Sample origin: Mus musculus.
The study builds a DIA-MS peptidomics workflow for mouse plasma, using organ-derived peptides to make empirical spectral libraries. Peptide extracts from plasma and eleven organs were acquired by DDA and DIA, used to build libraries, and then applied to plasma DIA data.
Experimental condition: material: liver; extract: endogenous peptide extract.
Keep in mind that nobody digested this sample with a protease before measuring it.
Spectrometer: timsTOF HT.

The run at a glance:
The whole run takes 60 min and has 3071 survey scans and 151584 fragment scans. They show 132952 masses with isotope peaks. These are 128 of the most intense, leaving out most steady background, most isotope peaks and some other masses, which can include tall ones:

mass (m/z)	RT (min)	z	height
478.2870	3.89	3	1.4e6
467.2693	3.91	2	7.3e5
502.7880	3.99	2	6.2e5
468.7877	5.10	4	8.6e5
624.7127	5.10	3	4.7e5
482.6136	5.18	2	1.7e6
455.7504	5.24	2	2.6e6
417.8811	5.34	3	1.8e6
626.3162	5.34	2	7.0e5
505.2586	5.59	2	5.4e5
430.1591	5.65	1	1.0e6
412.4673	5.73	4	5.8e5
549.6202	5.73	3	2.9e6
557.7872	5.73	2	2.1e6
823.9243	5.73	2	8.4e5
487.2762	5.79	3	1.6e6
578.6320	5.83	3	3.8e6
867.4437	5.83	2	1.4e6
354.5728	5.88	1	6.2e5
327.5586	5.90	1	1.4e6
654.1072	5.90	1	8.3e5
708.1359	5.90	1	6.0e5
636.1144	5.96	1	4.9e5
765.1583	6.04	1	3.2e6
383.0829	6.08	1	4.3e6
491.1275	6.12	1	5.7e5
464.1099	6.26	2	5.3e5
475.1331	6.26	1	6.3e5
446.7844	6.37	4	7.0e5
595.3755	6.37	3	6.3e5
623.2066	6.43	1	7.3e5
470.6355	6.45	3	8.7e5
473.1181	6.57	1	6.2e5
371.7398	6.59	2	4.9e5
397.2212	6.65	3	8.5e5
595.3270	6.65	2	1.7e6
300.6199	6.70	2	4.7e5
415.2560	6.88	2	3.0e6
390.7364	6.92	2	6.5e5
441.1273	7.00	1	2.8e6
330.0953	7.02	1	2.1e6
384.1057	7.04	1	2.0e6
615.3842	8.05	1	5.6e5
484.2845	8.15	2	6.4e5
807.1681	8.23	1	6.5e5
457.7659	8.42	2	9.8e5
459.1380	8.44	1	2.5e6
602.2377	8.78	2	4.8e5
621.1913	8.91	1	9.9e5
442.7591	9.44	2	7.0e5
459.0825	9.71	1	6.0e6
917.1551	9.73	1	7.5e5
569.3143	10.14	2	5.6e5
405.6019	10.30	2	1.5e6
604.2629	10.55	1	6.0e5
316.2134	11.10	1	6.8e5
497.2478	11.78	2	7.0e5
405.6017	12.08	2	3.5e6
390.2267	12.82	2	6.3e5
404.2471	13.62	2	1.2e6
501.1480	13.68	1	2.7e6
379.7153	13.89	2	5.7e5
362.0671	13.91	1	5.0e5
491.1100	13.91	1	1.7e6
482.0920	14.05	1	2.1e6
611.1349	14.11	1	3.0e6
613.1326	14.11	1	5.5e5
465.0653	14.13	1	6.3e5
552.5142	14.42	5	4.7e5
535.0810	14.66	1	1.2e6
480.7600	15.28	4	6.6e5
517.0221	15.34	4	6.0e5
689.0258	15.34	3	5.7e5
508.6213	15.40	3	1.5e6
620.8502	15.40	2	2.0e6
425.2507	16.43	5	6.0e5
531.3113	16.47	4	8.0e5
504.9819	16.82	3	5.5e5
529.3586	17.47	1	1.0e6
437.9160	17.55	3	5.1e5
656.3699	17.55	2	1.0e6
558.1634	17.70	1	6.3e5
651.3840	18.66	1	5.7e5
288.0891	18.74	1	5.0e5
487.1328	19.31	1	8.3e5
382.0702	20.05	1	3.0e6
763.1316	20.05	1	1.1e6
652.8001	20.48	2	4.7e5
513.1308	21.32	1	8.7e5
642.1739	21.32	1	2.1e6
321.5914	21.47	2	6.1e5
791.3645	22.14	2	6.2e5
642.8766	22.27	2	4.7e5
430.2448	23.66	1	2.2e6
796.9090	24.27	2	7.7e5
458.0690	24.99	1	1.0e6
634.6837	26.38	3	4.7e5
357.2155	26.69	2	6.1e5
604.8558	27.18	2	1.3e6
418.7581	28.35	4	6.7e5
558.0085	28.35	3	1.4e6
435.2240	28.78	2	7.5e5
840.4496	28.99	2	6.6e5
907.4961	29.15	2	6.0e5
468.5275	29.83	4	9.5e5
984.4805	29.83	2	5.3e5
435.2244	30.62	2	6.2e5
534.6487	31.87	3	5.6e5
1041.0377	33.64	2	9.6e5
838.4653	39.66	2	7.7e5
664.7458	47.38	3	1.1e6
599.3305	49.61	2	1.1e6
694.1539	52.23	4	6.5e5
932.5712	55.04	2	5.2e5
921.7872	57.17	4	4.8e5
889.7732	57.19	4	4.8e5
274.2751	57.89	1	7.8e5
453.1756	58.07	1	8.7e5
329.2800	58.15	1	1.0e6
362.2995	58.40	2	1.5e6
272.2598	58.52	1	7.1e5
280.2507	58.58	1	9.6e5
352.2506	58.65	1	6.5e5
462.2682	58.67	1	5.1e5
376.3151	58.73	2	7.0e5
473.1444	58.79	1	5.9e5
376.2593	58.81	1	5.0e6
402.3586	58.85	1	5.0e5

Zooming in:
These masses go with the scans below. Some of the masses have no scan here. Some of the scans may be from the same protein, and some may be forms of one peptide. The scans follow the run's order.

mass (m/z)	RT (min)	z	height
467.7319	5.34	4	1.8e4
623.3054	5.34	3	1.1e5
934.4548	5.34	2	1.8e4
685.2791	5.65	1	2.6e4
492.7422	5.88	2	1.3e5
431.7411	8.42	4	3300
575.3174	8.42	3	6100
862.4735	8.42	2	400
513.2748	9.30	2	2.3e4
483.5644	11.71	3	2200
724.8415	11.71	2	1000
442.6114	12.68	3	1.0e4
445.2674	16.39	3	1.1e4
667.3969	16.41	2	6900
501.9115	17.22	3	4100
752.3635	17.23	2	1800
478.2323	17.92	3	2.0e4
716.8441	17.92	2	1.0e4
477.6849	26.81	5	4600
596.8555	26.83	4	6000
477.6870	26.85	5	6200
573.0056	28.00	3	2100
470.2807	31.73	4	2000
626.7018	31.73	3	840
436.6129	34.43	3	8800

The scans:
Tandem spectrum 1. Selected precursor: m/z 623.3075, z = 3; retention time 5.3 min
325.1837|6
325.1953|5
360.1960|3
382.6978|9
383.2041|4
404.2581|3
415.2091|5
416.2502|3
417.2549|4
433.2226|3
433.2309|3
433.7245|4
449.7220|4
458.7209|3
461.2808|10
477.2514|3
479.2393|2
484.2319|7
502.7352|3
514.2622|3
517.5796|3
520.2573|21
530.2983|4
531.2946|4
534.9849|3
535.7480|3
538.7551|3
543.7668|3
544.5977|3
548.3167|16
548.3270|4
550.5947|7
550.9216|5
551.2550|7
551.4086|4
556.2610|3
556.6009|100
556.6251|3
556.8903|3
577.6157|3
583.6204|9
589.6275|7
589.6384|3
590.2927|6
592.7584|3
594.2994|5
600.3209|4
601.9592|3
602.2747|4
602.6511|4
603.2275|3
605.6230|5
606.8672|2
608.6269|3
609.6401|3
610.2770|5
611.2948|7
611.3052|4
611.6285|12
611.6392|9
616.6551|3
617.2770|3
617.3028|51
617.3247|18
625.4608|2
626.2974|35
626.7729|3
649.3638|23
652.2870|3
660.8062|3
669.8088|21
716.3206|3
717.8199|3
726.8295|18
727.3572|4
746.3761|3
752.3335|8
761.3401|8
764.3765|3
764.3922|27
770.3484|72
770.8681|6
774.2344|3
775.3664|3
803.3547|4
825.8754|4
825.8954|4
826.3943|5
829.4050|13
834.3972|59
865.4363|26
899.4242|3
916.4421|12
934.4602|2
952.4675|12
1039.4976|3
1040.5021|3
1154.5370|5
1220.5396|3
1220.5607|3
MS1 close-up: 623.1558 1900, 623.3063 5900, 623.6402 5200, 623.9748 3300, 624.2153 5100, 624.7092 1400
Peak identities:
m/z 404.2581: y3 +KRT
m/z 461.2808: y4 +G
m/z 548.3167: y5 +S
m/z 649.3638: y6 +T
m/z 325.1837: y6^2
m/z 764.3922: y7 +D
m/z 382.6978: y7^2
m/z 865.4363: y8 +T
m/z 433.2226: y8^2
m/z 952.4675: y9 +S
m/z 1039.4976: y10 +S
m/z 520.2573: y10^2
m/z 1154.5370: y11 +D
m/z 626.2974: y12^2 +P
m/z 669.8088: y13^2 +S
m/z 726.8295: y14^2 +N
m/z 770.3484: y15^2 +S
m/z 834.3972: y16^2 +K
m/z 556.6009: y16^3
m/z 416.2502: b4
m/z 530.2983: b5 +N
m/z 617.3247: b6 +S
m/z 829.4050: b8 +PD
m/z 415.2091: b8^2
m/z 916.4421: b9 +S
m/z 458.7209: b9^2
m/z 610.2770: b12^2 +STD
m/z 660.8062: b13^2 +T
m/z 531.2946: y5-NH3
m/z 746.3761: y7-H2O
m/z 934.4602: y9-H2O
m/z 717.8199: y14-H2O^2
m/z 761.3401: y15-H2O^2
m/z 825.8754: y16-NH3^2
m/z 899.4242: b9-NH3
m/z 449.7220: b9-H2O^2
m/z 543.7668: b11-H2O^2
m/z 652.2870: b13-NH3^2
m/z 617.3028: p-H2O^3
m/z 603.2275: int PDSSTD
m/z 1040.5021: y10 isotope
Rank 1: SIKSNSPDSSTDTSGKRT [99%]
From: Poly(A) RNA polymerase, mitochondrial (Mtpap, Q9D0D3)

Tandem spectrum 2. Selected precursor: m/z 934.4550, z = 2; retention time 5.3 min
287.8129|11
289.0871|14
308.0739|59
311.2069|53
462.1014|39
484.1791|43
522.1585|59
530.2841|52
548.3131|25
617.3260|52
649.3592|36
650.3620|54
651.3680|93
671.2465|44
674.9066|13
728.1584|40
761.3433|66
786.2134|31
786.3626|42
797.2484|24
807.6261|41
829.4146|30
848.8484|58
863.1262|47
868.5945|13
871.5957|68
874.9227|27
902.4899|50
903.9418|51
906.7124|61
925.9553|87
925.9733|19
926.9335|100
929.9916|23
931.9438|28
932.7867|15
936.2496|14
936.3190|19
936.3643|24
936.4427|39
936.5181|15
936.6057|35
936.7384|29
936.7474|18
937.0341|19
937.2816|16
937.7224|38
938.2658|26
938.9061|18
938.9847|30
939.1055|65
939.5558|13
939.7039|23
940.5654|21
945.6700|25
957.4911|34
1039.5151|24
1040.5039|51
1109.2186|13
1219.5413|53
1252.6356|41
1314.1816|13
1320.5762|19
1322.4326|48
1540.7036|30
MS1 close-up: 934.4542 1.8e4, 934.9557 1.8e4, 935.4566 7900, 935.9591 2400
Same neutral mass as scan 1, in a different charge state and at about the same time. Shared peaks include that scan's b6, b8, y5, y6 and y10.
Peak identities:
m/z 548.3131: y5
m/z 649.3592: y6 +T
m/z 1039.5151: y10
m/z 530.2841: b5
m/z 617.3260: b6 +S
m/z 829.4146: b8 +PD
m/z 1219.5413: b12
m/z 1320.5762: b13 +T
m/z 874.9227: b17^2
m/z 761.3433: y15-H2O^2
m/z 311.2069: b3-H2O
m/z 925.9553: p-NH3^2
Rank 1: SIKSNSPDSSTDTSGKRT [90%]
From: Poly(A) RNA polymerase, mitochondrial (Mtpap, Q9D0D3)

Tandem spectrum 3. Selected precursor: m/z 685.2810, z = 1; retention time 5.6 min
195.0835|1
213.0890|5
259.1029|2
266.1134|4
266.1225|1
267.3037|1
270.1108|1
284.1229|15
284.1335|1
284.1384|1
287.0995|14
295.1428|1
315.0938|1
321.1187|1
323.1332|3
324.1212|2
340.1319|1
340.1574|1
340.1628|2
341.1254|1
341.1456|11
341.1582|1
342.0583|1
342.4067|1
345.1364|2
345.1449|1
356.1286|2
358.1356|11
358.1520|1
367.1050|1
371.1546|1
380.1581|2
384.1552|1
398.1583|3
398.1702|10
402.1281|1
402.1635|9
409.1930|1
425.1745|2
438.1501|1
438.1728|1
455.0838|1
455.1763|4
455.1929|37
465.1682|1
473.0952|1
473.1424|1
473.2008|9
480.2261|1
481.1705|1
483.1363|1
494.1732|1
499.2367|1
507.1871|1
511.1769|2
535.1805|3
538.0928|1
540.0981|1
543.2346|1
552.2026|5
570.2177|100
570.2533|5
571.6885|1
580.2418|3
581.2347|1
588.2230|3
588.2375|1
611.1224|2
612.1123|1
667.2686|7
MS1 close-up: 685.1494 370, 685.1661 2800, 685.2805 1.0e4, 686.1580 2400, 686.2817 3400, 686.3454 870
Peak identities:
m/z 345.1364: y4
m/z 402.1635: y5 +G
m/z 473.2008: y6 +A
m/z 570.2533: y7 +P
m/z 213.0890: b2 +DP
m/z 284.1229: b3 +A
m/z 341.1456: b4 +G
m/z 398.1702: b5 +G
m/z 455.1929: b6 +G
m/z 570.2177: b7 +D
m/z 270.1108: y3-H2O
m/z 384.1552: y5-H2O
m/z 323.1332: b4-H2O
m/z 380.1581: b5-H2O
m/z 552.2026: b7-H2O
m/z 667.2686: p-H2O
m/z 287.0995: int GGGD
m/z 340.1628: int PAGGG
Rank 1: DPAGGGDP [99%]
From: Cytochrome c oxidase subunit 1 (Mtco1, P00397)

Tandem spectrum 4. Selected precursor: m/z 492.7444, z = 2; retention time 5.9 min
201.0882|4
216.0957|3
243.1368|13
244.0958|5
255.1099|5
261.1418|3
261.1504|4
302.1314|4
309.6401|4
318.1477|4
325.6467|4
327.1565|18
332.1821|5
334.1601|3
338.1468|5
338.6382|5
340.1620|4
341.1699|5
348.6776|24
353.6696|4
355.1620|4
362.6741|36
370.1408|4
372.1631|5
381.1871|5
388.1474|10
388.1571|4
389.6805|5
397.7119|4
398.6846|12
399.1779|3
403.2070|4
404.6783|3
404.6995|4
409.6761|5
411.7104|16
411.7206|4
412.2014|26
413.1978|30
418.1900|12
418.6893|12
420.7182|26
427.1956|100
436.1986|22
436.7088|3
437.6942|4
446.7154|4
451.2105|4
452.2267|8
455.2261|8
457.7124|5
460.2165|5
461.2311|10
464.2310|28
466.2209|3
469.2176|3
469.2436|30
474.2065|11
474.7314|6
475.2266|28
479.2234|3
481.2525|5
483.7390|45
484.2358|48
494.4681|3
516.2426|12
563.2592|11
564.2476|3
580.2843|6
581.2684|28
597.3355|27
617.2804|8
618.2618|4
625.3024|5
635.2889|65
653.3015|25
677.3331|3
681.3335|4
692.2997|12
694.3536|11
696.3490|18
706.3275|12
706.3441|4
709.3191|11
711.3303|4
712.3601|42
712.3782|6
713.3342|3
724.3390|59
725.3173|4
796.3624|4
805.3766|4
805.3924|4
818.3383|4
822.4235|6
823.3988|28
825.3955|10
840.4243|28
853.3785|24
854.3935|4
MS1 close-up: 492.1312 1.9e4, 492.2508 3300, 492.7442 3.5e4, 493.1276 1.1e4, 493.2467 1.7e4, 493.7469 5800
Peak identities:
m/z 261.1418: y2 +EL
m/z 332.1821: y3 +A
m/z 469.2436: y4 +H
m/z 597.3355: y5 +K
m/z 712.3601: y6 +D
m/z 840.4243: y7 +Q
m/z 420.7182: y7^2
m/z 464.2310: y8^2 +S
m/z 388.1474: b4
m/z 516.2426: b5 +K
m/z 653.3015: b6 +H
m/z 327.1565: b6^2
m/z 724.3390: b7 +A
m/z 362.6741: b7^2
m/z 853.3785: b8 +E
m/z 427.1956: b8^2
m/z 243.1368: y2-H2O
m/z 694.3536: y6-H2O
m/z 822.4235: y7-H2O
m/z 823.3988: y7-NH3
m/z 411.7104: y7-H2O^2
m/z 412.2014: y7-NH3^2
m/z 455.2261: y8-H2O^2
m/z 255.1099: b3-H2O
m/z 370.1408: b4-H2O
m/z 635.2889: b6-H2O
m/z 318.1477: b6-H2O^2
m/z 706.3275: b7-H2O
m/z 353.6696: b7-H2O^2
m/z 418.1900: b8-H2O^2
m/z 625.3024: a6
m/z 696.3490: a7
m/z 483.7390: p-H2O^2
m/z 484.2358: p-NH3^2
m/z 201.0882: int AE
m/z 244.0958: int QD
m/z 338.1468: int HAE
m/z 381.1871: int DKH
m/z 452.2267: int DKHA
m/z 418.6893: b8-H2O^2 isotope
Rank 1: GSQDKHAEL [99%]
From: Pyrethroid hydrolase Ces2a (Ces2a, Q8QZR3)

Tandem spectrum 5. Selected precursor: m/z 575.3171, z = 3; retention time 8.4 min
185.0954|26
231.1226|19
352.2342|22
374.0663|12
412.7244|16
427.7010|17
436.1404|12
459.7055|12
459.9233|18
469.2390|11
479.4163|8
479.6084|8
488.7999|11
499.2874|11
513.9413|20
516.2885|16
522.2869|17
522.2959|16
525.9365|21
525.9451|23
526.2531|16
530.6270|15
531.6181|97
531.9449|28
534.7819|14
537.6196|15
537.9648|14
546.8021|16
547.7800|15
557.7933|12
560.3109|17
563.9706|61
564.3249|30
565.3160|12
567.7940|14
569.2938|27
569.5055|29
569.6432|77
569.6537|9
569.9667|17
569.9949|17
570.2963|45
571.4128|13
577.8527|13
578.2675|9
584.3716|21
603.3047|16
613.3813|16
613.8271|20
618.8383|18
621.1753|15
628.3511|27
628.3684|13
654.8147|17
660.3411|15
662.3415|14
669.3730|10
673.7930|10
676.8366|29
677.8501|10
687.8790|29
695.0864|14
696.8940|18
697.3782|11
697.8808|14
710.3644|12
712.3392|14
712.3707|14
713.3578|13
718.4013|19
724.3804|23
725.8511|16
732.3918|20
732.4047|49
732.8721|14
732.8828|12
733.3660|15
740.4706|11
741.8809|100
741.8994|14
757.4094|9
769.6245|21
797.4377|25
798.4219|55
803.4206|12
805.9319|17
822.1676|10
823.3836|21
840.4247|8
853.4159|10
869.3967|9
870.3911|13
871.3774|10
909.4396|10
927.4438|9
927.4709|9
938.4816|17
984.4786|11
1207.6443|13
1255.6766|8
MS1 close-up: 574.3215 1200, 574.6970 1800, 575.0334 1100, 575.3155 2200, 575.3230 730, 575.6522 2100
Relative to scan 4, the neutral mass is about 739.46 Da heavier. Recurring here: scan 4's y4, y6 and y7. Moved by the same mass, divided by the ion's charge: scan 4's b5 to 1255.6766 (b11 here), b6^2 to 696.8940 (b12^2 here), b7^2 to 732.4047 (b13^2 here).
Peak identities:
m/z 469.2390: y4
m/z 712.3707: y6 +DK
m/z 840.4247: y7 +Q
m/z 927.4438: y8 +S
m/z 984.4786: y9 +G
m/z 677.8501: y12^2 +ELK
m/z 741.8809: y13^2 +Q
m/z 798.4219: y14^2 +I
m/z 499.2874: b4
m/z 740.4706: b6 +LK
m/z 1255.6766: b11
m/z 628.3511: b11^2
m/z 696.8940: b12^2 +H
m/z 732.4047: b13^2 +A
m/z 823.3836: y7-NH3
m/z 909.4396: y8-H2O
m/z 547.7800: y10-H2O^2
m/z 1207.6443: y11-H2O
m/z 732.8721: y13-H2O^2
m/z 733.3660: y13-NH3^2
m/z 352.2342: b3-H2O
m/z 687.8790: b12-H2O^2
m/z 569.6432: p-NH3^3
Rank 1: KIQELKGSQDKHAEL [99%]
From: Pyrethroid hydrolase Ces2a (Ces2a, Q8QZR3)

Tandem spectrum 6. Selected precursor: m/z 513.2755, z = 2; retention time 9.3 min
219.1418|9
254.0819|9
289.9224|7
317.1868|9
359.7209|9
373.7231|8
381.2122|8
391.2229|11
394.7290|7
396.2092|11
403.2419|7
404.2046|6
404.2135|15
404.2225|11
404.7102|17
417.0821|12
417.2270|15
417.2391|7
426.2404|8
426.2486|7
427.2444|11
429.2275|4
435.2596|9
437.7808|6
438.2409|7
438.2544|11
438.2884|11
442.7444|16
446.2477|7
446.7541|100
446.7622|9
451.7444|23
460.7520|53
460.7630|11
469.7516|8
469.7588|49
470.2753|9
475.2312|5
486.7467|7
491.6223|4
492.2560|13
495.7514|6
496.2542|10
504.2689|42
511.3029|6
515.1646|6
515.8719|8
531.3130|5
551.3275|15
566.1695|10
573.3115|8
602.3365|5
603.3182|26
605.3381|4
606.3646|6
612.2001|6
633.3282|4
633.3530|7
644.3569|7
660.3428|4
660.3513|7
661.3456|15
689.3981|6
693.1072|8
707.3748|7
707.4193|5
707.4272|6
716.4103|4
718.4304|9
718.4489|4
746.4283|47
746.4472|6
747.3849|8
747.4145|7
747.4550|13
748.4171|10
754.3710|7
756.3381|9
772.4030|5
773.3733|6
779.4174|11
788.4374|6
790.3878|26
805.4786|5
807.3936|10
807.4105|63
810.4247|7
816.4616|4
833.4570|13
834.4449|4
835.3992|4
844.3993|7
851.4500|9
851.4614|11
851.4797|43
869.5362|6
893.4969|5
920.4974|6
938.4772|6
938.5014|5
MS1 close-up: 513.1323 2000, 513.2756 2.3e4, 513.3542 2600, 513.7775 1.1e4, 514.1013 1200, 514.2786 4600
Peak identities:
m/z 551.3275: y5
m/z 707.4193: y6 +R
m/z 851.4797: y8 +GS
m/z 426.2404: y8^2
m/z 938.5014: y9 +S
m/z 469.7588: y9^2
m/z 475.2312: b5
m/z 603.3182: b6 +K
m/z 660.3428: b7 +G
m/z 807.4105: b8 +F
m/z 404.2046: b8^2
m/z 920.4974: b9 +L
m/z 460.7520: b9^2
m/z 689.3981: y6-H2O
m/z 833.4570: y8-H2O
m/z 834.4449: y8-NH3
m/z 417.2391: y8-H2O^2
m/z 790.3878: b8-NH3
m/z 451.7444: b9-H2O^2
m/z 779.4174: a8
m/z 504.2689: p-H2O^2
Rank 1: SSGSRKGFLS [99%]
From: Mitochondrial import inner membrane translocase subunit TIM44 (Timm44, O35857)

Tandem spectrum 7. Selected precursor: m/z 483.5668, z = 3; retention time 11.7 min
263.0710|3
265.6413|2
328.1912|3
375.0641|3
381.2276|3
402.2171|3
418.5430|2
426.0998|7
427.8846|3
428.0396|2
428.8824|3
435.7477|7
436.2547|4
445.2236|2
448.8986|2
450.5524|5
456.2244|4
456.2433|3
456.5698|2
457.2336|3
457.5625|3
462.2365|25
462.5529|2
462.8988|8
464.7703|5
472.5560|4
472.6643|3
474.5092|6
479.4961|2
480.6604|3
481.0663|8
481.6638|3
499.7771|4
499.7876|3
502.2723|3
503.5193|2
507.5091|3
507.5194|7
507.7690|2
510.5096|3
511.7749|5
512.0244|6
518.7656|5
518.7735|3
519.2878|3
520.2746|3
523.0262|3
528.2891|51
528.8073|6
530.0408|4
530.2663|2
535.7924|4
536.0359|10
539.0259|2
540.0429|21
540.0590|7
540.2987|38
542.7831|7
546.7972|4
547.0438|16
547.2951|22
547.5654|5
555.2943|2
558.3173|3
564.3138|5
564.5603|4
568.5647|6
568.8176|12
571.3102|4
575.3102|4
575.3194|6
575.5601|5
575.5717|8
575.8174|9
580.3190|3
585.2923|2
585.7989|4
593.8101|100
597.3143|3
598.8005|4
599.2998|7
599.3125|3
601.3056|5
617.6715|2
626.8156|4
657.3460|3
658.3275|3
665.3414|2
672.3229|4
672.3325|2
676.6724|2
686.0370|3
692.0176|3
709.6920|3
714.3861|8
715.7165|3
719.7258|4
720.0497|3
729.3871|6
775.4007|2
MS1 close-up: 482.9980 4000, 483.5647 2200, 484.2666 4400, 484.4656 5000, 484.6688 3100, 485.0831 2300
Peak identities:
m/z 530.2663: y5
m/z 265.6413: y5^2
m/z 601.3056: y6 +A
m/z 435.7477: y8^2 +LR
m/z 499.7771: y9^2 +Q
m/z 528.2891: y10^2 +G
m/z 593.8101: y11^2 +M
m/z 445.2236: y12^3 +M(ox)
m/z 263.0710: b2 +DM(ox)
m/z 519.2878: y10-H2O^2
m/z 585.2923: y11-NH3^2
m/z 658.3275: y12-H2O^2
Rank 1: DM(ox)MGQLRAPSNGR [99%]
From: Tetratricopeptide repeat protein 36 (Ttc36, Q8VBW8)

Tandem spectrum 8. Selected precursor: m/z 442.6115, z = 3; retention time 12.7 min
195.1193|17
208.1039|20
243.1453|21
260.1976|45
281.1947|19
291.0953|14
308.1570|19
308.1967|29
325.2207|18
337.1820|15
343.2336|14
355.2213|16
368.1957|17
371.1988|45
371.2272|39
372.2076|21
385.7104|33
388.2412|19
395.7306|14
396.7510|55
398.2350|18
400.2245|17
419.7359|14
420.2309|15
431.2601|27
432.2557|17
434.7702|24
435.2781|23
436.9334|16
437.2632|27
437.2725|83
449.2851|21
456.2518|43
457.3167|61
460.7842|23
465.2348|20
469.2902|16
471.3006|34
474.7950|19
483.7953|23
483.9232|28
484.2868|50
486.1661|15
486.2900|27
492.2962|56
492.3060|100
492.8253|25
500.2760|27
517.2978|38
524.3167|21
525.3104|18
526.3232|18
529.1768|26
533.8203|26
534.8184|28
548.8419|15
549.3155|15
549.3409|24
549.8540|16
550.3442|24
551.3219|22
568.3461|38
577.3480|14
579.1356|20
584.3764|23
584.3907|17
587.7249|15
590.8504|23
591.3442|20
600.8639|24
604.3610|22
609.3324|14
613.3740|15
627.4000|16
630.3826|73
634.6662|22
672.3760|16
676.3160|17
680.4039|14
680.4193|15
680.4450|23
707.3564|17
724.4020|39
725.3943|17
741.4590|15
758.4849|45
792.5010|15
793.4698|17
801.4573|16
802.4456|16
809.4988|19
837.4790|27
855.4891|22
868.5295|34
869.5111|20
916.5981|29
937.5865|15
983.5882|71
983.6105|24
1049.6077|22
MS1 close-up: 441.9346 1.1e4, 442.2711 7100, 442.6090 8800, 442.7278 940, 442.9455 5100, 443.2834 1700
Peak identities:
m/z 260.1976: y2 +LK
m/z 517.2978: y4 +QE
m/z 630.3826: y5 +I
m/z 758.4849: y6 +K
m/z 983.5882: y8 +PQ
m/z 492.2962: y8^2
m/z 548.8419: y9^2 +L
m/z 343.2336: b3 +KTL
m/z 568.3461: b5 +PQ
m/z 937.5865: b8 +KIQ
m/z 469.2902: b8^2
m/z 533.8203: b9^2 +E
m/z 371.2272: y3-H2O
m/z 372.2076: y3-NH3
m/z 500.2760: y4-NH3
m/z 741.4590: y6-NH3
m/z 868.5295: y7-H2O
m/z 869.5111: y7-NH3
m/z 434.7702: y7-H2O^2
m/z 590.8504: y10-NH3^2
m/z 325.2207: b3-H2O
m/z 550.3442: b5-H2O
m/z 551.3219: b5-NH3
m/z 792.5010: b7-NH3
m/z 396.7510: b7-NH3^2
m/z 460.7842: b8-NH3^2
m/z 1049.6077: b9-NH3
m/z 525.3104: b9-NH3^2
m/z 436.9334: p-NH3^3
m/z 724.4020: int PQKIQE
Rank 1: KTLPQKIQELK [99%]
From: Pyrethroid hydrolase Ces2a (Ces2a, Q8QZR3) (or a close relative)

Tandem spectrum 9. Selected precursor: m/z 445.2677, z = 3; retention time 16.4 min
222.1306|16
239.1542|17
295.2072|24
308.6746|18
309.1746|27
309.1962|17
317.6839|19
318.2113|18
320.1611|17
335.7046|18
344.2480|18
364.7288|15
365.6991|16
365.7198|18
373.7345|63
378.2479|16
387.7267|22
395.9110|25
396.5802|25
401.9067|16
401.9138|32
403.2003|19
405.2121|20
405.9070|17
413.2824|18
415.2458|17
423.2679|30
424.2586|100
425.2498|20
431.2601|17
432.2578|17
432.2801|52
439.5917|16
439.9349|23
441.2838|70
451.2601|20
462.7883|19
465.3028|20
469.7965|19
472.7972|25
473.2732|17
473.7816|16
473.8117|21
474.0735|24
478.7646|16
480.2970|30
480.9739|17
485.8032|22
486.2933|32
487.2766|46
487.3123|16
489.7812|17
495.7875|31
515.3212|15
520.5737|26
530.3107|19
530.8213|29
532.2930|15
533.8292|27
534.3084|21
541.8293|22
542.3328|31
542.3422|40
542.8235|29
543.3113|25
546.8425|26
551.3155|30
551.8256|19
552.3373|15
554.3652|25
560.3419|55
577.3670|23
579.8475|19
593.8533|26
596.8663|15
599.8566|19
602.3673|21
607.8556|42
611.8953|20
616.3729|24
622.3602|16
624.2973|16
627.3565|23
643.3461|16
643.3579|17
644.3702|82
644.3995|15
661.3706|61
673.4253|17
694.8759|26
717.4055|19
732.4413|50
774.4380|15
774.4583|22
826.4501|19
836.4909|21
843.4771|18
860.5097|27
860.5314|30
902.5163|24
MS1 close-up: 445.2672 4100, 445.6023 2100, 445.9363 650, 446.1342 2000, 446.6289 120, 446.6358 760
Peak identities:
m/z 432.2801: y4
m/z 560.3419: y5 +Q
m/z 673.4253: y6 +L
m/z 836.4909: y7 +Y
m/z 546.8425: y9^2 +KK
m/z 661.3706: b5
m/z 774.4583: b6 +L
m/z 387.7267: b6^2
m/z 902.5163: b7 +Q
m/z 487.2766: b8^2 +A
m/z 551.3155: b9^2 +K
m/z 607.8556: b10^2 +L
m/z 542.3328: y5-H2O
m/z 543.3113: y5-NH3
m/z 473.7816: y8-H2O^2
m/z 602.3673: y10-NH3^2
m/z 480.2970: b4-H2O
m/z 643.3579: b5-H2O
m/z 478.7646: b8-NH3^2
m/z 439.5917: p-NH3^3
m/z 405.2121: int YLQ
m/z 441.2838: int LQAK
Rank 1: (ac)-AQKKYLQAKLT [99%]
From: NEDD8 ultimate buster 1 (Nub1, P54729)

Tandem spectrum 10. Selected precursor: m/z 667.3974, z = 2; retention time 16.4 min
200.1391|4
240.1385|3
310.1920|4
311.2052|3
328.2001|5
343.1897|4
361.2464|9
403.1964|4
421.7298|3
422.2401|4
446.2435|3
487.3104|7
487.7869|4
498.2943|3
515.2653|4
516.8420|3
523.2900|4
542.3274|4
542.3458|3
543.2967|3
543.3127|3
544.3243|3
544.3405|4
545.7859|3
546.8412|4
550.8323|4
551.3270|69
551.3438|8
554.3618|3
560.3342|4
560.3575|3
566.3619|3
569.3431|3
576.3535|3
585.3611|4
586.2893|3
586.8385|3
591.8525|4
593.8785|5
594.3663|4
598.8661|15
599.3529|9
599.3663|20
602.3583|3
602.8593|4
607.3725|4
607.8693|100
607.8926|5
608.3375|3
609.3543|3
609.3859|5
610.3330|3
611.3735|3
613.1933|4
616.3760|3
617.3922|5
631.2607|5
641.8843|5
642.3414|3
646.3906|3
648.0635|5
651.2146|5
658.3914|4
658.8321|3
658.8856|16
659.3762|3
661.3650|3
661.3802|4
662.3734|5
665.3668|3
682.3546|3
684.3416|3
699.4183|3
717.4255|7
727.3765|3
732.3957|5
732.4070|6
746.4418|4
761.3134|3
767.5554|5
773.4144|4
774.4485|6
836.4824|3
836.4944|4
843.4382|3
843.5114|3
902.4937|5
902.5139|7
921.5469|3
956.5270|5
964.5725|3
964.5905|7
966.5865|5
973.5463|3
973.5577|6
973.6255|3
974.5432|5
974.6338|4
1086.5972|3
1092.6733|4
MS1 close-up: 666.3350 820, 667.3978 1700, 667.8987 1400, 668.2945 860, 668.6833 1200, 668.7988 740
Same neutral mass as scan 9, at another charge and at about the same time. The peaks in common include scan 9's b5, b6, b7, b9^2, b10^2, y5, y7 and y9^2.
Peak identities:
m/z 361.2464: y3 +KLT
m/z 560.3342: y5 +QA
m/z 836.4824: y7 +YL
m/z 964.5905: y8 +K
m/z 1092.6733: y9 +K
m/z 546.8412: y9^2
m/z 498.2943: b4
m/z 661.3650: b5 +Y
m/z 774.4485: b6 +L
m/z 902.5139: b7 +Q
m/z 973.5463: b8 +A
m/z 551.3270: b9^2 +K
m/z 607.8693: b10^2 +L
m/z 542.3274: y5-H2O
m/z 543.3127: y5-NH3
m/z 602.3583: y10-NH3^2
m/z 956.5270: b8-NH3
m/z 598.8661: b10-H2O^2
m/z 599.3529: b10-NH3^2
m/z 658.3914: p-H2O^2
m/z 658.8856: p-NH3^2
m/z 200.1391: int AK
m/z 328.2001: int QAK
m/z 599.3663: b10-H2O^2 isotope
m/z 602.8593: y10-NH3^2 isotope
Rank 1: (ac)-AQKKYLQAKLT [99%]
From: NEDD8 ultimate buster 1 (Nub1, P54729)

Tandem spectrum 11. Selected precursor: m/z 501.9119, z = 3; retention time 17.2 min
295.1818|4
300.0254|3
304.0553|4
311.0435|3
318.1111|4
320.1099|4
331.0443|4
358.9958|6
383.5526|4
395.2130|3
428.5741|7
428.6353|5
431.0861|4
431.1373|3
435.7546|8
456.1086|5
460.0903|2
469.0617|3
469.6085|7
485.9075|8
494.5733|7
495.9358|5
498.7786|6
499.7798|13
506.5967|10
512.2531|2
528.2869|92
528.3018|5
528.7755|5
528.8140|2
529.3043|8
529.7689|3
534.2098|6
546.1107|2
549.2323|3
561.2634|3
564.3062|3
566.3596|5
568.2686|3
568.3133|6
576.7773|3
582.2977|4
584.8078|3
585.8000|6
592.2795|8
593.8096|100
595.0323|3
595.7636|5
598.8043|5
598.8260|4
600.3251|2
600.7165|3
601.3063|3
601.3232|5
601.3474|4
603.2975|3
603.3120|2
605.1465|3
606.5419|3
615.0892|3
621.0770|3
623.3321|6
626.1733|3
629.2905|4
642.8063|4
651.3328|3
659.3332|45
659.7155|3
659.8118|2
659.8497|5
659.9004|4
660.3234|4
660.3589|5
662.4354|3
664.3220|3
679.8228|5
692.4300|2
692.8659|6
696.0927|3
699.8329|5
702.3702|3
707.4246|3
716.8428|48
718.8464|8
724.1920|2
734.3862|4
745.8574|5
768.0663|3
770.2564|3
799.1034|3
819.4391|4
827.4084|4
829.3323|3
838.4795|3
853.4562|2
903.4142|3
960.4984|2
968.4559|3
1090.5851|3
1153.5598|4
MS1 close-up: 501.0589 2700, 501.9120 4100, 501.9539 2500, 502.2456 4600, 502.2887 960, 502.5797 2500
Relative to scan 7, the neutral mass is about 55.04 Da heavier. Recurring here: scan 7's y6, y8^2, y9^2, y10^2 and y11^2. Shifted by that mass: that scan's b2 to 318.1111 (b3 here).
Peak identities:
m/z 601.3063: y6
m/z 435.7546: y8^2 +LR
m/z 499.7798: y9^2 +Q
m/z 528.2869: y10^2 +G
m/z 593.8096: y11^2 +M
m/z 659.3332: y12^2 +M
m/z 716.8428: y13^2 +D
m/z 318.1111: b3 +ADM
m/z 903.4142: b8
m/z 512.2531: y5-H2O
m/z 853.4562: y8-NH3
m/z 584.8078: y11-H2O^2
m/z 431.1373: b4-H2O
m/z 320.1099: int MMG
Rank 1: ADMMGQLRAPSNGR [99%]
From: Tetratricopeptide repeat protein 36 (Ttc36, Q8VBW8)

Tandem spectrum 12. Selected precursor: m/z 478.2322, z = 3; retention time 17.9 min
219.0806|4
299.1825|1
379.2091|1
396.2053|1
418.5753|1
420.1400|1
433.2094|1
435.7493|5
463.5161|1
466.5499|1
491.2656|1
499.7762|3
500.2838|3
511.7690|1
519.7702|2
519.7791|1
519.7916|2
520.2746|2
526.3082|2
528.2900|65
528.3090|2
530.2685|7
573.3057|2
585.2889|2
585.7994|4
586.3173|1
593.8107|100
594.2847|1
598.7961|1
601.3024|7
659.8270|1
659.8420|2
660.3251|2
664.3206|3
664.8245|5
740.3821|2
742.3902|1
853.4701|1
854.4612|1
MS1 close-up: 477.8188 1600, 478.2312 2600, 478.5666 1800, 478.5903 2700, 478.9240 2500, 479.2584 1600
Compared with scan 7, the neutral mass is about 16.00 Da lighter. Recurring here: that scan's y5, y6, y8^2, y9^2, y10^2 and y11^2.
Peak identities:
m/z 433.2094: y4
m/z 530.2685: y5 +P
m/z 601.3024: y6 +A
m/z 379.2091: y7^2 +R
m/z 435.7493: y8^2 +L
m/z 499.7762: y9^2 +Q
m/z 528.2900: y10^2 +G
m/z 593.8107: y11^2 +M
m/z 740.3821: y7-NH3
m/z 853.4701: y8-NH3
m/z 491.2656: y9-NH3^2
m/z 519.7791: y10-NH3^2
m/z 585.2889: y11-NH3^2
m/z 219.0806: a2
Rank 1: DMMGQLRAPSNGR [99%]
From: Tetratricopeptide repeat protein 36 (Ttc36, Q8VBW8)

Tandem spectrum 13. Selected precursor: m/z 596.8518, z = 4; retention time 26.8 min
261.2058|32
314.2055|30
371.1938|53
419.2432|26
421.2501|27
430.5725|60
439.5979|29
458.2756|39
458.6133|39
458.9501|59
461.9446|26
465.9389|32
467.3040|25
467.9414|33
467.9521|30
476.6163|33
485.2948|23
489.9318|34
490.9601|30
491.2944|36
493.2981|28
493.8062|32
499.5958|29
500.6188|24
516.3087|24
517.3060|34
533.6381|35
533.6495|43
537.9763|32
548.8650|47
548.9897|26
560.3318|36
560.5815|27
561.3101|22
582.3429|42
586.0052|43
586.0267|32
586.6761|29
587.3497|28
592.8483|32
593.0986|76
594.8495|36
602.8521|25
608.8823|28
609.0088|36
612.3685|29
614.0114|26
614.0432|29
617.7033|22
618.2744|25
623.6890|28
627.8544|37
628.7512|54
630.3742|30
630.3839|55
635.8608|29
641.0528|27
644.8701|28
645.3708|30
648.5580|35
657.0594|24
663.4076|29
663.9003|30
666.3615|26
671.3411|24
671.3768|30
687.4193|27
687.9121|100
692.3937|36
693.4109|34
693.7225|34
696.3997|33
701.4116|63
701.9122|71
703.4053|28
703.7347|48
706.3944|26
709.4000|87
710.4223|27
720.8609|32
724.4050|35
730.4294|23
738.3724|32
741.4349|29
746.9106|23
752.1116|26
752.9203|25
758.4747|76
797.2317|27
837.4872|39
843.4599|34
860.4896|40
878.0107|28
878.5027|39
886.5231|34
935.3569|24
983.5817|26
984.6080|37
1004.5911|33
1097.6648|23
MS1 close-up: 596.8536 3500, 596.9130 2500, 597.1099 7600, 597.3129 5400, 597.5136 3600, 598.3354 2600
Compared with scan 8, this peptide measures about 1058.57 Da heavier. Shared peaks include that scan's y4, y5, y6 and y8.
Peak identities:
m/z 517.3060: y4
m/z 630.3839: y5 +I
m/z 758.4747: y6 +K
m/z 886.5231: y7 +Q
m/z 983.5817: y8 +P
m/z 663.4076: y11^2 +KTL
m/z 587.3497: y14^3 +FWT
m/z 644.8701: b10^2
m/z 701.4116: b11^2 +L
m/z 467.9414: b11^3
m/z 878.0107: b14^2 +PQK
m/z 612.3685: y5-H2O
m/z 635.8608: b10-H2O^2
m/z 692.3937: b11-H2O^2
m/z 741.4349: b12-NH3^2
m/z 645.3708: b10^2 isotope
m/z 701.9122: b11^2 isotope
Rank 1: ARRLQFWTKTLPQKIQELK [90%]
From: Pyrethroid hydrolase Ces2a (Ces2a, Q8QZR3) (or a close relative)

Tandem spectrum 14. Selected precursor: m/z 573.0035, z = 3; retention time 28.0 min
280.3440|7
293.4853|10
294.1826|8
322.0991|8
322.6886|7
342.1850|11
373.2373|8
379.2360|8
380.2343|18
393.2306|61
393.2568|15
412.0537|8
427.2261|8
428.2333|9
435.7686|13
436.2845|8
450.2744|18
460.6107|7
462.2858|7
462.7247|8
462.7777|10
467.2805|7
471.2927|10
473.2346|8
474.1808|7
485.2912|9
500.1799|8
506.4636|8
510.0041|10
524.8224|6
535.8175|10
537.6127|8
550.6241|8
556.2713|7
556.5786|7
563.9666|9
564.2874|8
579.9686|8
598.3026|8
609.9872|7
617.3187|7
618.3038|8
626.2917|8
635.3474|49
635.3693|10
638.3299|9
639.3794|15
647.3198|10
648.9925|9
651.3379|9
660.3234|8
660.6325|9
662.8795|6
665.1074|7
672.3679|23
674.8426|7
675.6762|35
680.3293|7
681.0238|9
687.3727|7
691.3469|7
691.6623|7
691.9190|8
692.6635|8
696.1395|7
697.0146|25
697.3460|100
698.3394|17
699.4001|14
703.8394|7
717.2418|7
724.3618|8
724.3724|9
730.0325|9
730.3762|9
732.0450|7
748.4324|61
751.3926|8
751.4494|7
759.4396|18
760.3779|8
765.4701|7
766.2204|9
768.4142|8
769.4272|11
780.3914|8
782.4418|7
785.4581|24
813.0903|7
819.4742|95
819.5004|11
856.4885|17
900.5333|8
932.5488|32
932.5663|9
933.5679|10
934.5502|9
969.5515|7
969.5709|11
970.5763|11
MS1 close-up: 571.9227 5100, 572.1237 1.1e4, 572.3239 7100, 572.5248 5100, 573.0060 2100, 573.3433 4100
Peak identities:
m/z 294.1826: y2 +FK
m/z 393.2568: y3 +V
m/z 635.3474: y5 +NQ
m/z 748.4324: y6 +I
m/z 819.4742: y7 +A
m/z 932.5488: y8 +L
m/z 759.4396: y13^2
m/z 672.3679: b6
m/z 785.4581: b7 +I
m/z 393.2306: b7^2
m/z 969.5709: b9 +LA
m/z 485.2912: b9^2
m/z 662.8795: b12^2 +INQ
m/z 768.4142: b7-NH3
m/z 473.2346: int SKQE
m/z 970.5763: b9 isotope
Rank 1: AKSKQEILAINQVFK [99%]
From: Pyrethroid hydrolase Ces2a (Ces2a, Q8QZR3)

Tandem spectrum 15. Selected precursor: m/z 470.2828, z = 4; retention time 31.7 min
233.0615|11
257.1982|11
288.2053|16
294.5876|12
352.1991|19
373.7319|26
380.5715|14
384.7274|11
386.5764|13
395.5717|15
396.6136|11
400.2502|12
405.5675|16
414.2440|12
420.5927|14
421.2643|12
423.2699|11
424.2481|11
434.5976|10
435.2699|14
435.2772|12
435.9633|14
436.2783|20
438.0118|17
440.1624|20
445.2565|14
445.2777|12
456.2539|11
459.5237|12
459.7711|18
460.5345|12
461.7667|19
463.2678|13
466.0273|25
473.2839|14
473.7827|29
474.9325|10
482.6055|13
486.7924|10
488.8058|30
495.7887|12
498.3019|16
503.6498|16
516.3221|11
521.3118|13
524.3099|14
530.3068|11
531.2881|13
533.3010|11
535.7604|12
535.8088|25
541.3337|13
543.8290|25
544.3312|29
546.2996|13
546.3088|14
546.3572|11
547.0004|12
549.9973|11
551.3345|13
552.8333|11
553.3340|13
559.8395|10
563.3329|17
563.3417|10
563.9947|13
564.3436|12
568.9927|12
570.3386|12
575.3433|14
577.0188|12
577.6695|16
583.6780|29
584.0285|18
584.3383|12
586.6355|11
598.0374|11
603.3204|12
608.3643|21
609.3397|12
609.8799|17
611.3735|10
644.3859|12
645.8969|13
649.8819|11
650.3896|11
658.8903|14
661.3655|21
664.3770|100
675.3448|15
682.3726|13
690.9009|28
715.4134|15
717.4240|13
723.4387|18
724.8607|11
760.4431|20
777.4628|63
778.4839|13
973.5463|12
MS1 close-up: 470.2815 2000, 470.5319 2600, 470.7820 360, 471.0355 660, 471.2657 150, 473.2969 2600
Against scan 10, the neutral mass is about 544.32 Da heavier. The peaks in common include scan 10's b4, b5, b8 and b9^2.
Peak identities:
m/z 288.2053: y2 +LR
m/z 435.2699: y3 +F
m/z 563.3329: y4 +Q
m/z 664.3770: y5 +T
m/z 777.4628: y6 +L
m/z 488.8058: y8^2 +AK
m/z 552.8333: y9^2 +Q
m/z 690.9009: y11^2 +YL
m/z 498.3019: b4
m/z 661.3655: b5 +Y
m/z 973.5463: b8 +LQA
m/z 551.3345: b9^2 +K
m/z 546.2996: y4-NH3
m/z 760.4431: y6-NH3
m/z 543.8290: y9-H2O^2
m/z 352.1991: b3-H2O
m/z 649.8819: b11-NH3^2
m/z 466.0273: p-NH3^4
m/z 544.3312: y9-H2O^2 isotope
m/z 553.3340: y9^2 isotope
m/z 650.3896: b11-NH3^2 isotope
Rank 1: (ac)-AQKKYLQAKLTQFLR [99%]
From: NEDD8 ultimate buster 1 (Nub1, P54729)

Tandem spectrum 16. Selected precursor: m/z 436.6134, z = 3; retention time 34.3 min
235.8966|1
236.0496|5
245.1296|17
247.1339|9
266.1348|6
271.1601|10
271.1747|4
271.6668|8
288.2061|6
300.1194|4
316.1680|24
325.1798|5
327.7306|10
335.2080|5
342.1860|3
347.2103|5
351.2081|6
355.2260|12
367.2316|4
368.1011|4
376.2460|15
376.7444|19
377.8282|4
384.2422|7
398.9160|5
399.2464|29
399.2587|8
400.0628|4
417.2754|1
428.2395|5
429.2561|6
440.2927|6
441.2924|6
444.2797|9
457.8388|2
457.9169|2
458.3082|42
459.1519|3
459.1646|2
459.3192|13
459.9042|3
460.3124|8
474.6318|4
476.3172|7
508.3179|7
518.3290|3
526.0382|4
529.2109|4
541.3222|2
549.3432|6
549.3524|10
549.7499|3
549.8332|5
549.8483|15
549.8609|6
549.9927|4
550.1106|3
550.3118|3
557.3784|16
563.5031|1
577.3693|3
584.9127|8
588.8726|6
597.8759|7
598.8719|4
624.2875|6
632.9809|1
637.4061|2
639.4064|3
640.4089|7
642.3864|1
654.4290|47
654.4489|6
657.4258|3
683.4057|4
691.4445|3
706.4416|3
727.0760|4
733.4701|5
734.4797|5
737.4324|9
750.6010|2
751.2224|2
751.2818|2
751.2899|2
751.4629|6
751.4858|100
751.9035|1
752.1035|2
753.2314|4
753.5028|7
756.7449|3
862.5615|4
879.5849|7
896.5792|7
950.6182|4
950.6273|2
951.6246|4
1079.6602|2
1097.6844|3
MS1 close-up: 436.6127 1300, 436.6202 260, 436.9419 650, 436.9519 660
Peak identities:
m/z 288.2061: y2 +LR
m/z 458.3082: y4 +GL
m/z 557.3784: y5 +V
m/z 654.4290: y6 +P
m/z 751.4858: y7 +P
m/z 376.2460: y7^2
m/z 879.5849: y8 +K
m/z 440.2927: y8^2
m/z 950.6182: y9 +A
m/z 1097.6844: y10 +F
m/z 549.3432: y10^2
m/z 597.8759: y11^2 +P
m/z 398.9160: y11^3
m/z 429.2561: b4
m/z 751.4629: b7 +KPP
m/z 271.1747: y2-NH3
m/z 637.4061: y6-NH3
m/z 862.5615: y8-NH3
m/z 316.1680: int PFA
m/z 347.2103: int FAK
m/z 577.3693: int PPVGLL
m/z 951.6246: y9 isotope
Rank 1: IPFAKPPVGLLR [99%]
From: Pyrethroid hydrolase Ces2a (Ces2a, Q8QZR3)

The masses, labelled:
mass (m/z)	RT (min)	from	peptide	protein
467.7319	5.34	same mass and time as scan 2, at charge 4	SIKSNSPDSSTDTSGKRT	Mtpap
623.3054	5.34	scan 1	SIKSNSPDSSTDTSGKRT	Mtpap
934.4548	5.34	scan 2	SIKSNSPDSSTDTSGKRT	Mtpap
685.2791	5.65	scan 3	DPAGGGDP	Mtco1
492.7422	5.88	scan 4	GSQDKHAEL	Ces2a
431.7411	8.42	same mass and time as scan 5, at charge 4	KIQELKGSQDKHAEL	Ces2a
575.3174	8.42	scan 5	KIQELKGSQDKHAEL	Ces2a
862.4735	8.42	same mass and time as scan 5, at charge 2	KIQELKGSQDKHAEL	Ces2a
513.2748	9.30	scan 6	SSGSRKGFLS	Timm44
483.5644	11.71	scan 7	DM(ox)MGQLRAPSNGR	Ttc36
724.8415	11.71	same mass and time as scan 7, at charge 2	DM(ox)MGQLRAPSNGR	Ttc36
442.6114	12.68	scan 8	KTLPQKIQELK	Ces2a (or a close relative)
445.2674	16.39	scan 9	(ac)-AQKKYLQAKLT	Nub1
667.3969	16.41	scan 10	(ac)-AQKKYLQAKLT	Nub1
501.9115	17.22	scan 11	ADMMGQLRAPSNGR	Ttc36
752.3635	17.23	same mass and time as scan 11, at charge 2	ADMMGQLRAPSNGR	Ttc36
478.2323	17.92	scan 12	DMMGQLRAPSNGR	Ttc36
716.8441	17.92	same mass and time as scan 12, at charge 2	DMMGQLRAPSNGR	Ttc36
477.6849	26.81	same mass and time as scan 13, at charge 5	ARRLQFWTKTLPQKIQELK	Ces2a (or a close relative)
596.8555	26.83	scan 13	ARRLQFWTKTLPQKIQELK	Ces2a (or a close relative)
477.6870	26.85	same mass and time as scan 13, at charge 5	ARRLQFWTKTLPQKIQELK	Ces2a (or a close relative)
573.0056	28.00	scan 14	AKSKQEILAINQVFK	Ces2a
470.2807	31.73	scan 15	(ac)-AQKKYLQAKLTQFLR	Nub1
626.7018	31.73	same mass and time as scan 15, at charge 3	(ac)-AQKKYLQAKLTQFLR	Nub1
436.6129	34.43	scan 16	IPFAKPPVGLLR	Ces2a

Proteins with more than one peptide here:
- Scans 4, 5, 8, 13, 14 and 16: 6 peptides of Pyrethroid hydrolase Ces2a (Ces2a, Q8QZR3). These scans cover residues 61-72, 293-307 and 531-558 of its 558 residues. 2 of the peptides could also come from a close relative.
- Scans 7, 11 and 12: 2 peptides of Tetratricopeptide repeat protein 36 (Ttc36, Q8VBW8). These scans cover residues 173-186 of its 186 residues.
- Scans 9, 10 and 15: 2 peptides of NEDD8 ultimate buster 1 (Nub1, P54729). These scans cover residues 2-16 of its 614 residues.